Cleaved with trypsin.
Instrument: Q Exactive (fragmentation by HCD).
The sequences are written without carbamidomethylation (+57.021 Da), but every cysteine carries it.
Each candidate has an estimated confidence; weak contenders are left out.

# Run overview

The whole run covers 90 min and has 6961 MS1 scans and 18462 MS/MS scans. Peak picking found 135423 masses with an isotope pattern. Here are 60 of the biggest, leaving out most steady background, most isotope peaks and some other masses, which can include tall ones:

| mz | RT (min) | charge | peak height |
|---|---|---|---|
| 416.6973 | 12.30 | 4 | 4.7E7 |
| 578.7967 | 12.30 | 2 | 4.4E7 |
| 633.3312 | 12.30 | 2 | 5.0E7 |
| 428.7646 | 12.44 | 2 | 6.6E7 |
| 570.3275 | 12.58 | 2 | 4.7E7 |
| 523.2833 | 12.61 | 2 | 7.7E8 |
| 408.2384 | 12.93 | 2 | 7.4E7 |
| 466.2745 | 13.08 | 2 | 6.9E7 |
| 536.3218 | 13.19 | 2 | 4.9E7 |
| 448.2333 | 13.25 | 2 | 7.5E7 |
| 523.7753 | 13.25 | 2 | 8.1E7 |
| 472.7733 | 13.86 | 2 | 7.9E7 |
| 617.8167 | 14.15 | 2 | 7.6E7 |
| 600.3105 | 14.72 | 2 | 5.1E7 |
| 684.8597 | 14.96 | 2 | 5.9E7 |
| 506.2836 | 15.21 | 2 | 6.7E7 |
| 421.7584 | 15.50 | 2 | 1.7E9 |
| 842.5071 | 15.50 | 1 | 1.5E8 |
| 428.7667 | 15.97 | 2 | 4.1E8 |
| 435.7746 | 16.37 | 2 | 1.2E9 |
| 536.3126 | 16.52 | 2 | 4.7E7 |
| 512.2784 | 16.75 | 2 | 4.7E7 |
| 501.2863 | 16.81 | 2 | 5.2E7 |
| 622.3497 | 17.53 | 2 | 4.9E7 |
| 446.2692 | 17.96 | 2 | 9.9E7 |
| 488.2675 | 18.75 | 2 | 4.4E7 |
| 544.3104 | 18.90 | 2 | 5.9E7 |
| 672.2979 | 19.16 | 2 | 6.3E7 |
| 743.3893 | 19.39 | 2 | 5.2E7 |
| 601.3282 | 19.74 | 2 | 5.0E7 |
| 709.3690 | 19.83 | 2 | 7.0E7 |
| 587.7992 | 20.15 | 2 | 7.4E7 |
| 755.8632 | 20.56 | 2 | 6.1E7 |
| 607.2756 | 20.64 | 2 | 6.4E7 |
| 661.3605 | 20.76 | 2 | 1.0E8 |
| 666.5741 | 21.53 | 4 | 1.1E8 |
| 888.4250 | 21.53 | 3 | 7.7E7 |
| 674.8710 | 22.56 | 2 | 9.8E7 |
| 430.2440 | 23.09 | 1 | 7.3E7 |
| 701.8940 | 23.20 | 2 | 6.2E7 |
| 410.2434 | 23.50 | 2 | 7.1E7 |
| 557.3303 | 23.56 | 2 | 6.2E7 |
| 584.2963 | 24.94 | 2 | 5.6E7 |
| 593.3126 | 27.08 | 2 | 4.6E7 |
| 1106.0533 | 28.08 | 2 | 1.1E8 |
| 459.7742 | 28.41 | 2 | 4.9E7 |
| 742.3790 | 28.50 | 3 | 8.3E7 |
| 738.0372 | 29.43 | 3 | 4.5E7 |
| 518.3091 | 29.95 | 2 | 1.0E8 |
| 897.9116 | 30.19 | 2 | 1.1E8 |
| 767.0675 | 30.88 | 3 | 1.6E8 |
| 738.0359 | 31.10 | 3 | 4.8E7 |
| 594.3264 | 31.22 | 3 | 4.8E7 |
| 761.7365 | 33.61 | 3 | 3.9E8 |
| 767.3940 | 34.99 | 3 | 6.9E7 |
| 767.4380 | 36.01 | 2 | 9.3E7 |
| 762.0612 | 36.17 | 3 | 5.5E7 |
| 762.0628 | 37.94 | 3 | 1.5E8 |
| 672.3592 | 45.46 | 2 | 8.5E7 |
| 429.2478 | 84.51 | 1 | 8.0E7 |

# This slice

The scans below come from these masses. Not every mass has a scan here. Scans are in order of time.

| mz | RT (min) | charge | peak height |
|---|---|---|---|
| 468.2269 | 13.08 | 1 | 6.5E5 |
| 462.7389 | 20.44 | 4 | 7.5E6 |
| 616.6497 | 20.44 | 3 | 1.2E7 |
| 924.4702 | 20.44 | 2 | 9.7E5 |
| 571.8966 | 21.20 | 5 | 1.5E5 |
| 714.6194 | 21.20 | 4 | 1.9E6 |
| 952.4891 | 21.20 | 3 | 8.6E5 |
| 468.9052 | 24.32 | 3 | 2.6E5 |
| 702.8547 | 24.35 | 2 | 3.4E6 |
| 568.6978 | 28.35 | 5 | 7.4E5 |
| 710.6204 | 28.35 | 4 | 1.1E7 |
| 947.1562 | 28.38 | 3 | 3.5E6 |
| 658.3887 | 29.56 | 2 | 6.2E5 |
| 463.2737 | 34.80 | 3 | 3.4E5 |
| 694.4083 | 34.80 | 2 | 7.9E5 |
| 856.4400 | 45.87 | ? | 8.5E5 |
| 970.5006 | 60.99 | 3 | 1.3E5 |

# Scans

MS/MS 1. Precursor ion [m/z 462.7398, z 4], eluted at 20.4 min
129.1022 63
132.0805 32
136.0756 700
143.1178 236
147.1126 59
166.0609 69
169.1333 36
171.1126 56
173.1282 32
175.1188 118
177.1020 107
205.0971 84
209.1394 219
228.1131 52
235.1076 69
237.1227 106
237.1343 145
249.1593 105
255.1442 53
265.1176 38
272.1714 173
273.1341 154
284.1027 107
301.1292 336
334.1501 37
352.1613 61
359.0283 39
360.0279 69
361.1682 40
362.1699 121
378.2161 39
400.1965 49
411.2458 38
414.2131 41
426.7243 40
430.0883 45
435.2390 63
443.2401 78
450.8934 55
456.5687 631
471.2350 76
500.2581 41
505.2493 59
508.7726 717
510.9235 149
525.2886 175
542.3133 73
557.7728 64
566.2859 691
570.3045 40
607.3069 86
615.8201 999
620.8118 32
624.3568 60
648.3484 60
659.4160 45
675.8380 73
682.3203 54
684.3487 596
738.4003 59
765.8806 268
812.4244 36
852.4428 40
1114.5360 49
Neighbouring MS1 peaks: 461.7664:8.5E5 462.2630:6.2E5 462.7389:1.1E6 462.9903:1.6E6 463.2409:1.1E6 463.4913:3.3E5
Assignment: FGLYHVDFNNVNRPR
Certainty: 99%
Interpreted peaks:
  615.8201 y10 2+
  508.7726 y8 2+
  136.0756 Imm-Y
  566.2859 y9 2+
  456.5687 y11 3+
  684.3487 y11 2+
  301.1292 internal-YH
  765.8806 y12 2+
  143.1178 internal-GL-CO
  209.1394 internal-HV-CO
  525.2886 y4-NH3
  272.1714 y2
  273.1341 internal-YH-CO
  510.9235 y12 3+
  237.1343 internal-HV
  362.1699 internal-VDF
  175.1188 y1
  177.1020 a2
  607.3069 y10-NH3 2+
  205.0971 b2
  471.2350 internal-GLYH
  542.3133 y4
  675.8380 y11-NH3 2+
  557.7728 y9-NH3 2+
  435.2390 y7 2+
  352.1613 internal-HVD
  624.3568 y5-NH3
  738.4003 y6-NH3
  171.1126 internal-GL
  255.1442 y2-NH3
  1114.5360 y9-NH3
  400.1965 internal-YHV
  500.2581 y8-NH3 2+
  414.2131 internal-LYH
  852.4428 y7-NH3
  426.7243 y7-NH3 2+
  378.2161 y6 2+
  411.2458 y3-NH3

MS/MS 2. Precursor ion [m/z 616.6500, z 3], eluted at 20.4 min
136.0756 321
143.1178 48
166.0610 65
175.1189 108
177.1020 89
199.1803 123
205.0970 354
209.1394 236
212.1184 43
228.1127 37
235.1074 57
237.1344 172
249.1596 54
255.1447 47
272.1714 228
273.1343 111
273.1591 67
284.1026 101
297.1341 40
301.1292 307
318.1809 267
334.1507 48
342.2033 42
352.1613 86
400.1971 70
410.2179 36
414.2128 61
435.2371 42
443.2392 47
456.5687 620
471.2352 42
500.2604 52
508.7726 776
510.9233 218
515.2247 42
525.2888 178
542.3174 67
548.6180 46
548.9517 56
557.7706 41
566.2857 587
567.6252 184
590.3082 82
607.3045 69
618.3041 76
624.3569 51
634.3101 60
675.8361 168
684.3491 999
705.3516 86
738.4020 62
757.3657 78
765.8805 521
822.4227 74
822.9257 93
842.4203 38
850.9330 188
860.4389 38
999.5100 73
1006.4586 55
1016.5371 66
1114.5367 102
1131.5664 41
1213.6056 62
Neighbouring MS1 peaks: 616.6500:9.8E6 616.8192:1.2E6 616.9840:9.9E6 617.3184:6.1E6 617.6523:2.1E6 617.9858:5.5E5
The same neutral mass as scan 1, at another charge and at about the same time. The peaks in common include that scan's y2, y4, y7 2+, y8 2+, y9 2+, y11 2+, y12 2+ and y12 3+.
Assignment: FGLYHVDFNNVNRPR
Certainty: 99%
Interpreted peaks:
  684.3491 y11 2+
  508.7726 y8 2+
  566.2857 y9 2+
  765.8805 y12 2+
  205.0970 b2
  136.0756 Imm-Y
  301.1292 internal-YH
  318.1809 b3
  209.1394 internal-HV-CO
  272.1714 y2
  510.9233 y12 3+
  850.9330 y14 2+
  567.6252 y14 3+
  525.2888 y4-NH3
  237.1344 internal-HV
  675.8361 y11-NH3 2+
  273.1343 internal-YH-CO
  175.1189 y1
  1114.5367 y9-NH3
  822.9257 y13 2+ 13C
  177.1020 a2
  352.1613 internal-HVD
  590.3082 a5
  757.3657 y12-NH3 2+
  618.3041 b5
  822.4227 y13 2+
  999.5100 y8-NH3
  400.1971 internal-YHV
  607.3045 y10-NH3 2+
  542.3174 y4
  1016.5371 y8
  1213.6056 y10-NH3
  738.4020 y6-NH3
  414.2128 internal-LYH
  548.9517 y13 3+ 13C
  500.2604 y8-NH3 2+
  624.3569 y5-NH3
  255.1447 y2-NH3
  548.6180 y13 3+
  515.2247 internal-YHVD
  471.2352 internal-GLYH
  435.2371 y7 2+
  557.7706 y9-NH3 2+
  1131.5664 y9
  842.4203 y14-NH3 2+

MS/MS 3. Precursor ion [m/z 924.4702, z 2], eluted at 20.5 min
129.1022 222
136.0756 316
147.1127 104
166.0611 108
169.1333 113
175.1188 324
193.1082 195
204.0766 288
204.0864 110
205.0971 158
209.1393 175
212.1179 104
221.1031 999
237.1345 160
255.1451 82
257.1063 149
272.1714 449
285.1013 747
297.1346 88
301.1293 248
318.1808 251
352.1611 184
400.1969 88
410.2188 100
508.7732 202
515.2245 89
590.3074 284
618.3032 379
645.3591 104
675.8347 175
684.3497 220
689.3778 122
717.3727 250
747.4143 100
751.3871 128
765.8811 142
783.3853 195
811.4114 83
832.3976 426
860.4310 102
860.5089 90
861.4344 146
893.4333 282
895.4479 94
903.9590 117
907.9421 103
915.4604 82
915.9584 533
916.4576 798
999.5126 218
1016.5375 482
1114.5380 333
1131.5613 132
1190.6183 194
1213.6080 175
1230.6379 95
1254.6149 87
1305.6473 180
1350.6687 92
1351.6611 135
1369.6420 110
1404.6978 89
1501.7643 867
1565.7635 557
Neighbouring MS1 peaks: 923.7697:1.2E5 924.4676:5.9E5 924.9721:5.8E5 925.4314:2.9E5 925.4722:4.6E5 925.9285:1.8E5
Same neutral mass as scan 2, at another charge and at about the same time. Recurring here: scan 2's b5, y1, y2, y8, y8 2+, y9, y11 2+ and y12 2+.
Assignment: FGLYHVDFNNVNRPR
Certainty: 99%
Interpreted peaks:
  916.4576 prec-NH3 2+ 13C
  915.9584 prec-NH3 2+
  1016.5375 y8
  272.1714 y2
  832.3976 b7
  618.3032 b5
  1114.5380 y9-NH3
  175.1188 y1
  136.0756 Imm-Y
  590.3074 a5
  318.1808 b3
  717.3727 b6
  684.3497 y11 2+
  999.5126 y8-NH3
  508.7732 y8 2+
  352.1611 internal-HVD
  675.8347 y11-NH3 2+
  1213.6080 y10-NH3
  205.0971 b2
  765.8811 y12 2+
  1351.6611 y11-NH3 13C
  1131.5613 y9
  689.3778 a6
  1230.6379 y10
  1350.6687 y11-NH3
  515.2245 internal-YHVD
  400.1969 internal-YHV
  915.4604 prec-H2O 2+
  255.1451 y2-NH3

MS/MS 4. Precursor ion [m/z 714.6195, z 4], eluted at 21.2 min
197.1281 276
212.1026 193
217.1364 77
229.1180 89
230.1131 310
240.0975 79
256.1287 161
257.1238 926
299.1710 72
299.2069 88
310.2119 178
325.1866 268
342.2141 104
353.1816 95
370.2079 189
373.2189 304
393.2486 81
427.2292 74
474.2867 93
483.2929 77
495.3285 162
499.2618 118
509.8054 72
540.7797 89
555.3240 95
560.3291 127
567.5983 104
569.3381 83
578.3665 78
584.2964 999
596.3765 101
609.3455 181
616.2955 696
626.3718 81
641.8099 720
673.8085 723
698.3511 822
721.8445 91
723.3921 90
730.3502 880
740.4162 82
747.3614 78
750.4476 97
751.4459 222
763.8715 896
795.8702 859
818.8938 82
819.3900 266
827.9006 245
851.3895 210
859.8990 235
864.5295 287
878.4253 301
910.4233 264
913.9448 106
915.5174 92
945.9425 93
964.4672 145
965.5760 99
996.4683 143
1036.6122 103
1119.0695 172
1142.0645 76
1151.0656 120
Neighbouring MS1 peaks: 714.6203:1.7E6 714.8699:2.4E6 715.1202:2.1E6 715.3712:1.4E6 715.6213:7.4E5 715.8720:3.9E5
Assignment: ANALGKPVITATQMLDSM(+15.99)QENPRPTR
Certainty: 99%
Interpreted peaks:
  584.2964 y10-CH4SO 2+
  257.1238 b3
  763.8715 y13-CH4SO 2+
  730.3502 y12 2+
  795.8702 y13 2+
  698.3511 y12-CH4SO 2+
  673.8085 y11 2+
  641.8099 y11-CH4SO 2+
  616.2955 y10 2+
  230.1131 internal-TQ
  373.2189 y3
  878.4253 y15-CH4SO 2+
  864.5295 b9
  197.1281 internal-PV
  910.4233 y15 2+
  827.9006 y14-CH4SO 2+
  859.8990 y14 2+
  751.4459 b8
  851.3895 y14-NH3 2+
  212.1026 internal-NP
  370.2079 b4
  609.3455 y5-NH3
  310.2119 internal-PVI
  1119.0695 y20-CH4SO 2+
  964.4672 y17-CH4SO 2+
  996.4683 y17 2+
  560.3291 b12-H2O 2+
  1151.0656 y20 2+
  499.2618 y8 2+
  913.9448 y16-CH4SO 2+
  342.2141 a4
  1036.6122 b11
  965.5760 b10
  555.3240 b6
  353.1816 b4-NH3
  945.9425 y16 2+
  474.2867 b10-H2O 2+
  723.3921 y6-NH3
  229.1180 internal-LD
  299.2069 internal-LGK
  569.3381 b12 2+
  740.4162 y6
  626.3718 y5
  240.0975 b3-NH3
  483.2929 b10 2+
  1142.0645 y20-H2O 2+
  427.2292 b5
  299.1710 internal-NAL
  509.8054 b11-H2O 2+

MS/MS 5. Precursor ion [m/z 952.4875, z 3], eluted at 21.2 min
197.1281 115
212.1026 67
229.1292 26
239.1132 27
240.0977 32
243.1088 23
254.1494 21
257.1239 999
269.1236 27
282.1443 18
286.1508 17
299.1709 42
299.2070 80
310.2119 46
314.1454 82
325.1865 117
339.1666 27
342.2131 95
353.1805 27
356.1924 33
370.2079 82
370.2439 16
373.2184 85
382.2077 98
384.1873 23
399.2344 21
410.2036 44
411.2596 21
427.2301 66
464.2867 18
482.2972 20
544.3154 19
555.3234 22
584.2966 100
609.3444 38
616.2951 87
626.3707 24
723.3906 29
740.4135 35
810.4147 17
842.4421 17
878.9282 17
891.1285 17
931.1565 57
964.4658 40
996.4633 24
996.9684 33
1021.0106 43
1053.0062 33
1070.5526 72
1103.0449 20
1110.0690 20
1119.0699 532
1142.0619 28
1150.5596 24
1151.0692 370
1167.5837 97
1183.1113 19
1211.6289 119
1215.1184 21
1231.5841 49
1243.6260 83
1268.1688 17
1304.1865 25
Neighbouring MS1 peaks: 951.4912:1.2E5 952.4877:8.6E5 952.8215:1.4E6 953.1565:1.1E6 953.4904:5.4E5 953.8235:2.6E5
The same neutral mass as scan 4, in a different charge state and at about the same time. Recurring here: scan 4's b5, b6, y3, y5, y6, y10 2+, y17 2+ and y20 2+.
Assignment: ANALGKPVITATQMLDSM(+15.99)QENPRPTR
Certainty: 90%
Interpreted peaks:
  257.1239 b3
  1119.0699 y20-CH4SO 2+
  1151.0692 y20 2+
  1211.6289 y22-CH4SO 2+
  197.1281 internal-PV
  584.2966 y10-CH4SO 2+
  1167.5837 y10-CH4SO
  342.2131 a4
  616.2951 y10 2+
  373.2184 y3
  1243.6260 y22 2+
  370.2079 b4
  299.2070 internal-LGK
  212.1026 internal-NP
  427.2301 b5
  931.1565 prec-CH4SO 3+
  1231.5841 y10
  310.2119 internal-PVI
  410.2036 b5-NH3
  1021.0106 y18-CH4SO 2+
  299.1709 internal-NAL
  964.4658 y17-CH4SO 2+
  609.3444 y5-NH3
  740.4135 y6
  996.9684 y17 2+ 13C
  1053.0062 y18 2+
  356.1924 y3-NH3
  240.0977 b3-NH3
  723.3906 y6-NH3
  1142.0619 y20-H2O 2+
  239.1132 b3-H2O
  353.1805 b4-NH3
  229.1292 a3
  626.3707 y5
  996.4633 y17 2+
  555.3234 b6
  411.2596 internal-PVIT
  1215.1184 y21 2+
  399.2344 a5
  482.2972 internal-PVITA
  1183.1113 y21-CH4SO 2+
  370.2439 internal-ALGK

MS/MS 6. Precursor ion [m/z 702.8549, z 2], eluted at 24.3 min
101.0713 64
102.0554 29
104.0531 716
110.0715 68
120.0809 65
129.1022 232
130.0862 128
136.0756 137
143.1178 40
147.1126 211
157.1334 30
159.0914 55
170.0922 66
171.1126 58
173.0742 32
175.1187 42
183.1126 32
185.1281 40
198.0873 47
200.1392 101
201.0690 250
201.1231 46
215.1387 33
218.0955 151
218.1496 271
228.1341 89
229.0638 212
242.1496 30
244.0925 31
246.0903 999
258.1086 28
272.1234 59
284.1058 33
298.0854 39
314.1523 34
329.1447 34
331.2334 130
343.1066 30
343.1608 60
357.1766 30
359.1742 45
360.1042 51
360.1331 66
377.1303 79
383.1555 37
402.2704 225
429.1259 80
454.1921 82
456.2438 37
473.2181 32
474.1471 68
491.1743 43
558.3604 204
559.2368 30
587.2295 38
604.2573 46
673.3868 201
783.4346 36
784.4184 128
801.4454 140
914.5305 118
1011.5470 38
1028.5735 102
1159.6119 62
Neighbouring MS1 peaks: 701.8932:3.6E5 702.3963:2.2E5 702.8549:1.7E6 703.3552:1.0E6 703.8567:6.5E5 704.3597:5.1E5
Assignment: MNMNLQDGVALAK
Certainty: 99%
Interpreted peaks:
  246.0903 b2
  104.0531 Imm-M
  218.1496 y2
  129.1022 y1-H2O
  402.2704 y4
  229.0638 b2-NH3
  147.1126 y1
  558.3604 y6
  673.3868 y7
  218.0955 a2
  801.4454 y8
  331.2334 y3
  130.0862 y1-NH3
  784.4184 y8-NH3
  914.5305 y9
  1028.5735 y10
  200.1392 y2-H2O
  228.1341 internal-NL
  377.1303 b3
  474.1471 b4-NH3
  360.1331 internal-NMN
  101.0713 Imm-Q
  1159.6119 y11
  343.1608 internal-DGVA
  272.1234 internal-DGV
  171.1126 internal-VA
  360.1042 b3-NH3
  201.1231 y2-NH3
  604.2573 b5
  359.1742 internal-MNL
  491.1743 b4
  143.1178 internal-VA-CO
  185.1281 internal-AL
  587.2295 b5-NH3
  1011.5470 y10-NH3
  783.4346 y8-H2O
  473.2181 internal-NMNL
  244.0925 internal-QD
  157.1334 internal-AL-CO
  357.1766 internal-LQD
  242.1496 internal-LQ

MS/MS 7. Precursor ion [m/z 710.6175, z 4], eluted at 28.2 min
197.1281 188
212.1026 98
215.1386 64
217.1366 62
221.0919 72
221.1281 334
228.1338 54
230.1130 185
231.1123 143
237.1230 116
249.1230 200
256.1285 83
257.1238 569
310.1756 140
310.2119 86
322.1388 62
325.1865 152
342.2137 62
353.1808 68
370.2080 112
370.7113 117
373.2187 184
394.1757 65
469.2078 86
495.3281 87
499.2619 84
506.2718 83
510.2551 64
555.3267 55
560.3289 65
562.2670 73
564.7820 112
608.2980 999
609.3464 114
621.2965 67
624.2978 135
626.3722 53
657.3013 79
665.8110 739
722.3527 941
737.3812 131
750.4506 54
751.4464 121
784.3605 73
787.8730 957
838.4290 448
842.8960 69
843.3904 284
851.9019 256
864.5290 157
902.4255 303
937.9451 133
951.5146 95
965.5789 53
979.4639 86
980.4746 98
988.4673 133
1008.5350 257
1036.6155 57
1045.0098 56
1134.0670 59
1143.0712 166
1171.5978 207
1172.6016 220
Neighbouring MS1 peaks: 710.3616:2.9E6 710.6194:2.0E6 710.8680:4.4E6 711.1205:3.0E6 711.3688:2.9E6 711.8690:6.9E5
Relative to scan 5, this peptide measures about 16.00 Da lighter. The peaks in common include scan 5's b3, b4, b6, y3 and y5. Moved by the same mass, divided by the ion's charge: that scan's y10 2+ to 608.2980, y17 2+ to 988.4673, y18 2+ to 1045.0098, y20 2+ to 1143.0712.
Assignment: ANALGKPVITATQMLDSMQENPRPTR
Certainty: 99%
Interpreted peaks:
  608.2980 y10 2+
  787.8730 y13 2+
  722.3527 y12 2+
  665.8110 y11 2+
  257.1238 b3
  902.4255 y15 2+
  843.3904 y14-NH3 2+
  851.9019 y14 2+
  197.1281 internal-PV
  230.1130 internal-TQ
  373.2187 y3
  1143.0712 y20 2+
  864.5290 b9
  988.4673 y17 2+
  937.9451 y16 2+
  751.4464 b8
  370.7113 y6 2+
  609.3464 y5-NH3
  564.7820 y9 2+
  370.2080 b4
  212.1026 internal-NP
  310.2119 internal-PVI
  979.4639 y17-H2O 2+
  499.2619 y8 2+
  657.3013 y11-NH3 2+
  842.8960 y14-H2O 2+
  353.1808 b4-NH3
  560.3289 b12-H2O 2+
  215.1386 internal-IT
  342.2137 a4
  1134.0670 y20-H2O 2+
  1036.6155 b11
  1045.0098 y18 2+
  555.3267 b6
  965.5789 b10
  626.3722 y5

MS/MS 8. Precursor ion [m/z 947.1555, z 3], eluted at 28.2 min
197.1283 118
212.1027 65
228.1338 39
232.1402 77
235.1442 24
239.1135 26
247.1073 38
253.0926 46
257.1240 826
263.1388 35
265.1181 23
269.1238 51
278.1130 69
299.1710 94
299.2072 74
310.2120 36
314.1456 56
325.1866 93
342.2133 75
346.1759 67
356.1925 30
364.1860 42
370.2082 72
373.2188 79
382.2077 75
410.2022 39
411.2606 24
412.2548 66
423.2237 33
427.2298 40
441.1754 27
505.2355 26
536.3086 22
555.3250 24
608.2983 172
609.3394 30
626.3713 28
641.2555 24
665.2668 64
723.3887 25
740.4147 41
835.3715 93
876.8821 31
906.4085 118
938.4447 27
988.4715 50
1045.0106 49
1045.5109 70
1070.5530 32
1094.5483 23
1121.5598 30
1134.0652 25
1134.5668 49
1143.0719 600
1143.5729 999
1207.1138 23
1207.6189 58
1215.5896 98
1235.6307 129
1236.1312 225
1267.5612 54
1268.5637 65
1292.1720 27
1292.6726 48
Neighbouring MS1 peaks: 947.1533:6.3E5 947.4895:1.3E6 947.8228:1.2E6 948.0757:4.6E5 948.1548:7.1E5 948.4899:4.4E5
Same neutral mass as scan 7, in a different charge state and at about the same time. Shared peaks include scan 7's b4, b6, y3, y5, y10 2+, y17 2+, y18 2+ and y20 2+.
Assignment: ANALGKPVITATQMLDSMQENPRPTR
Certainty: 90%
Interpreted peaks:
  1143.5729 y20 2+ 13C
  257.1240 b3
  1143.0719 y20 2+
  1236.1312 y22 2+ 13C
  608.2983 y10 2+
  1235.6307 y22 2+
  197.1283 internal-PV
  1215.5896 y10
  299.1710 internal-NAL
  373.2188 y3
  342.2133 a4
  299.2072 internal-LGK
  370.2082 b4
  1045.5109 y18 2+ 13C
  212.1027 internal-NP
  1207.6189 y21 2+ 13C
  988.4715 y17 2+
  1134.5668 y20-NH3 2+
  1045.0106 y18 2+
  1292.6726 y23 2+ 13C
  740.4147 y6
  427.2298 b5
  410.2022 b5-NH3
  310.2120 internal-PVI
  356.1925 y3-NH3
  626.3713 y5
  1292.1720 y23 2+
  239.1135 b3-H2O
  1134.0652 y20-H2O 2+
  723.3887 y6-NH3
  555.3250 b6
  411.2606 internal-PVIT
  1207.1138 y21 2+
  1094.5483 y19 2+

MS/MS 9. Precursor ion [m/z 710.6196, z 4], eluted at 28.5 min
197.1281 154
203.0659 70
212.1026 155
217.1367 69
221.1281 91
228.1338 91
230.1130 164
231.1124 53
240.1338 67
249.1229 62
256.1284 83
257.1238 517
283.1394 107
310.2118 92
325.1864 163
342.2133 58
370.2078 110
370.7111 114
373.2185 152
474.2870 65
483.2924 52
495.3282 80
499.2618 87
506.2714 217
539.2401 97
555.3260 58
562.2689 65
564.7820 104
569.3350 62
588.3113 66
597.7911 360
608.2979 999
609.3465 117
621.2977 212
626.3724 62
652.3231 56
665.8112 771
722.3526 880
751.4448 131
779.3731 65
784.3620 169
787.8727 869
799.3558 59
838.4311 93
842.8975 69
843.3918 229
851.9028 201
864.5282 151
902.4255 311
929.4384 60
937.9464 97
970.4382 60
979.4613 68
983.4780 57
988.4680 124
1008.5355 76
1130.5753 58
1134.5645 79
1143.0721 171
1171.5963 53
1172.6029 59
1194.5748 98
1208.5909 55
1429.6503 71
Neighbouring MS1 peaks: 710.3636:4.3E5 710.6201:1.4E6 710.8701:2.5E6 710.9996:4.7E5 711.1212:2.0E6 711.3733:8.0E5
Same neutral mass as scan 8, in a different charge state and at about the same time. The peaks in common include that scan's b3, b4, b6, y3, y5, y10 2+, y17 2+ and y20 2+.
Assignment: ANALGKPVITATQMLDSMQENPRPTR
Certainty: 99%
Interpreted peaks:
  608.2979 y10 2+
  722.3526 y12 2+
  787.8727 y13 2+
  665.8112 y11 2+
  257.1238 b3
  902.4255 y15 2+
  843.3918 y14-NH3 2+
  851.9028 y14 2+
  1143.0721 y20 2+
  230.1130 internal-TQ
  212.1026 internal-NP
  197.1281 internal-PV
  373.2185 y3
  864.5282 b9
  751.4448 b8
  988.4680 y17 2+
  609.3465 y5-NH3
  370.7111 y6 2+
  370.2078 b4
  564.7820 y9 2+
  937.9464 y16 2+
  310.2118 internal-PVI
  499.2618 y8 2+
  1134.5645 y20-NH3 2+
  203.0659 internal-DS
  842.8975 y14-H2O 2+
  979.4613 y17-H2O 2+
  474.2870 b10-H2O 2+
  569.3350 b12 2+
  626.3724 y5
  929.4384 y16-NH3 2+
  342.2133 a4
  555.3260 b6
  483.2924 b10 2+

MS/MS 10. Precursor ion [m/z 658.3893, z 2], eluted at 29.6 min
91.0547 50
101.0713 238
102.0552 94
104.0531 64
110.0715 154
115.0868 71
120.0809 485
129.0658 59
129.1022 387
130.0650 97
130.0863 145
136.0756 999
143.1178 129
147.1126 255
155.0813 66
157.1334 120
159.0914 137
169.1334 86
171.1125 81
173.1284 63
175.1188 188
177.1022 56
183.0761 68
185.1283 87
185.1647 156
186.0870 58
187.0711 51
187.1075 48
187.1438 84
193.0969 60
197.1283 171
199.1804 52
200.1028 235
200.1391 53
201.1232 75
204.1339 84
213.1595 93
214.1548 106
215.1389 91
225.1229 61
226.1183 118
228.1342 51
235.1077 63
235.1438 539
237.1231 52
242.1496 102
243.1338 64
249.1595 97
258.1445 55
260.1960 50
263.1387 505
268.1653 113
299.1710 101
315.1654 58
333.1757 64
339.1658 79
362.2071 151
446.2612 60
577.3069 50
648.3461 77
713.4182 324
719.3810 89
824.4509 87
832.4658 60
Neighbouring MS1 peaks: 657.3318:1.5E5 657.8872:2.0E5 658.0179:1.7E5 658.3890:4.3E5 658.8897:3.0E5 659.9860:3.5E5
Assignment: YVVIQPGILEGK
Certainty: 99%
Interpreted peaks:
  136.0756 Imm-Y
  235.1438 a2
  263.1387 b2
  129.1022 y1-H2O
  713.4182 y7
  147.1126 y1
  101.0713 Imm-Q
  362.2071 b3
  130.0863 y1-NH3
  268.1653 internal-PGI
  102.0552 Imm-E
  824.4509 y8-NH3
  204.1339 y2
  333.1757 y3
  446.2612 y4
  315.1654 y3-H2O
  187.1075 y2-NH3

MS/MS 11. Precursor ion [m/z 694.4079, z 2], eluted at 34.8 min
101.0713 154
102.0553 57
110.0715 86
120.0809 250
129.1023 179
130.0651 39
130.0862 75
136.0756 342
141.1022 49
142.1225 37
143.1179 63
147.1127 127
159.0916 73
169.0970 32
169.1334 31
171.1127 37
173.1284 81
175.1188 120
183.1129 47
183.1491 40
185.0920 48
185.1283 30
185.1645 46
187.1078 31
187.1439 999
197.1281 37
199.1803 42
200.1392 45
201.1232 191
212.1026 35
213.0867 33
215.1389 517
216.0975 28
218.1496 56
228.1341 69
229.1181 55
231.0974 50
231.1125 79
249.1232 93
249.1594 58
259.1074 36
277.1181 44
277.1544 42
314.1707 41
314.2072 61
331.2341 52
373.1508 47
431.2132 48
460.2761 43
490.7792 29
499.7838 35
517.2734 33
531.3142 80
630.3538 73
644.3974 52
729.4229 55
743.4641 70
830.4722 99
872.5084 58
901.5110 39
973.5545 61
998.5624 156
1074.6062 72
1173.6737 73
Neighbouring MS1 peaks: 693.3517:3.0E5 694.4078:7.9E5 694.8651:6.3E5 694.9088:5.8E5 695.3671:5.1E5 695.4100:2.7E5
Assignment: TIVTTEVIAEIAK
Certainty: 99%
Interpreted peaks:
  187.1439 a2
  215.1389 b2
  201.1232 y2-NH3
  129.1023 y1-H2O
  147.1127 y1
  531.3142 y5
  130.0862 y1-NH3
  1173.6737 y11
  1074.6062 y10
  743.4641 y7
  973.5545 y9
  314.2072 b3
  872.5084 y8
  102.0553 Imm-E
  218.1496 y2
  229.1181 internal-EV
  331.2341 y3
  644.3974 y6
  231.0974 internal-TE
  431.2132 internal-VTTE
  200.1392 y2-H2O
  460.2761 y4
  314.1707 internal-IAE
  197.1281 b2-H2O
  213.0867 internal-TE-H2O
  185.1283 internal-IA
Apparently also in the isolation window: EFNPATVINLDR (2+), giving y1 175.1188, b2 277.1181, y4 517.2734, y5 630.3538, y6 729.4229, y7 830.4722, y8 901.5110, y9 998.5624

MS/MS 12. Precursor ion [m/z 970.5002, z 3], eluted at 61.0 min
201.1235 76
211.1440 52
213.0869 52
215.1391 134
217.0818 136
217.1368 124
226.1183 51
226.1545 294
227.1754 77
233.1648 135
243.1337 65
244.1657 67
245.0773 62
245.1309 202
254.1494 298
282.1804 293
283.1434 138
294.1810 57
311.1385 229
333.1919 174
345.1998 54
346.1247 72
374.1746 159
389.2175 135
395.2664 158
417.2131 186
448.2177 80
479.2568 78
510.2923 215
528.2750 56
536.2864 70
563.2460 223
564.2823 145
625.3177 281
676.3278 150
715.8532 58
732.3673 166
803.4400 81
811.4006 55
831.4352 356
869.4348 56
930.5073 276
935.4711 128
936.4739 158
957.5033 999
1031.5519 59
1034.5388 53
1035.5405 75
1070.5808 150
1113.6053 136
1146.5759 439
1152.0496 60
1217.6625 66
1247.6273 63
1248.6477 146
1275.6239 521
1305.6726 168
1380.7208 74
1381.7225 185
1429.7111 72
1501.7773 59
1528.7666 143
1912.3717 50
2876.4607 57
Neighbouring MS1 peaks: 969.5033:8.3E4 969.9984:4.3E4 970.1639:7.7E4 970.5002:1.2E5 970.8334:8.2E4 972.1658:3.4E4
Assignment: RLEEGFVVTDEPGVYFIPALIDDWK via the M+1 peak
Certainty: 99%
Interpreted peaks:
  957.5033 y8
  1275.6239 b11
  1146.5759 b10
  831.4352 b7
  254.1494 internal-PGV
  282.1804 internal-IPA
  625.3177 internal-PALIDD
  930.5073 b8
  311.1385 internal-YF
  563.2460 y4
  510.2923 internal-PALID
  417.2131 internal-PGVY
  1381.7225 y11 13C
  333.1919 y2
  732.3673 b6
  395.2664 internal-IPAL
  676.3278 y5
  1070.5808 y9
  564.2823 internal-PGVYF
  1528.7666 b14
  283.1434 internal-YF-CO
  217.0818 internal-TD
  215.1391 internal-LE-CO
  803.4400 a7
  448.2177 y3
  479.2568 y8 2+
  227.1754 internal-LI
  201.1235 internal-VT
  1380.7208 y11
  1429.7111 b13
  346.1247 internal-TDE
  1217.6625 y10
  243.1337 internal-LE
  1247.6273 a11
  245.0773 internal-DE
  1031.5519 b9
  528.2750 b4
  211.1440 internal-IP

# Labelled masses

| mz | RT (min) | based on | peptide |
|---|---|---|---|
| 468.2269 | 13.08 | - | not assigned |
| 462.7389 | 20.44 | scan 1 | FGLYHVDFNNVNRPR |
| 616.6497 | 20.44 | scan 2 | FGLYHVDFNNVNRPR |
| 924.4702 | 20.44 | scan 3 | FGLYHVDFNNVNRPR |
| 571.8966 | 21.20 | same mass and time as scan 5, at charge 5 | ANALGKPVITATQMLDSM(+15.99)QENPRPTR |
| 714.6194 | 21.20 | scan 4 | ANALGKPVITATQMLDSM(+15.99)QENPRPTR |
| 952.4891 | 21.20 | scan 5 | ANALGKPVITATQMLDSM(+15.99)QENPRPTR |
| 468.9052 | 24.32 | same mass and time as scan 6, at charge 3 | MNMNLQDGVALAK |
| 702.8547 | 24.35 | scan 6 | MNMNLQDGVALAK |
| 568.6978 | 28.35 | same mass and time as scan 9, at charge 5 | ANALGKPVITATQMLDSMQENPRPTR |
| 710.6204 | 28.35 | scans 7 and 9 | ANALGKPVITATQMLDSMQENPRPTR |
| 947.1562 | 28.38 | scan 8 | ANALGKPVITATQMLDSMQENPRPTR |
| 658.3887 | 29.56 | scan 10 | YVVIQPGILEGK |
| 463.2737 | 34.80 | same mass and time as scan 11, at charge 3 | TIVTTEVIAEIAK |
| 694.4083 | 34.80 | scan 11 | TIVTTEVIAEIAK |
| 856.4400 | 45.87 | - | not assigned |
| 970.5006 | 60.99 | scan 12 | RLEEGFVVTDEPGVYFIPALIDDWK via the M+1 peak |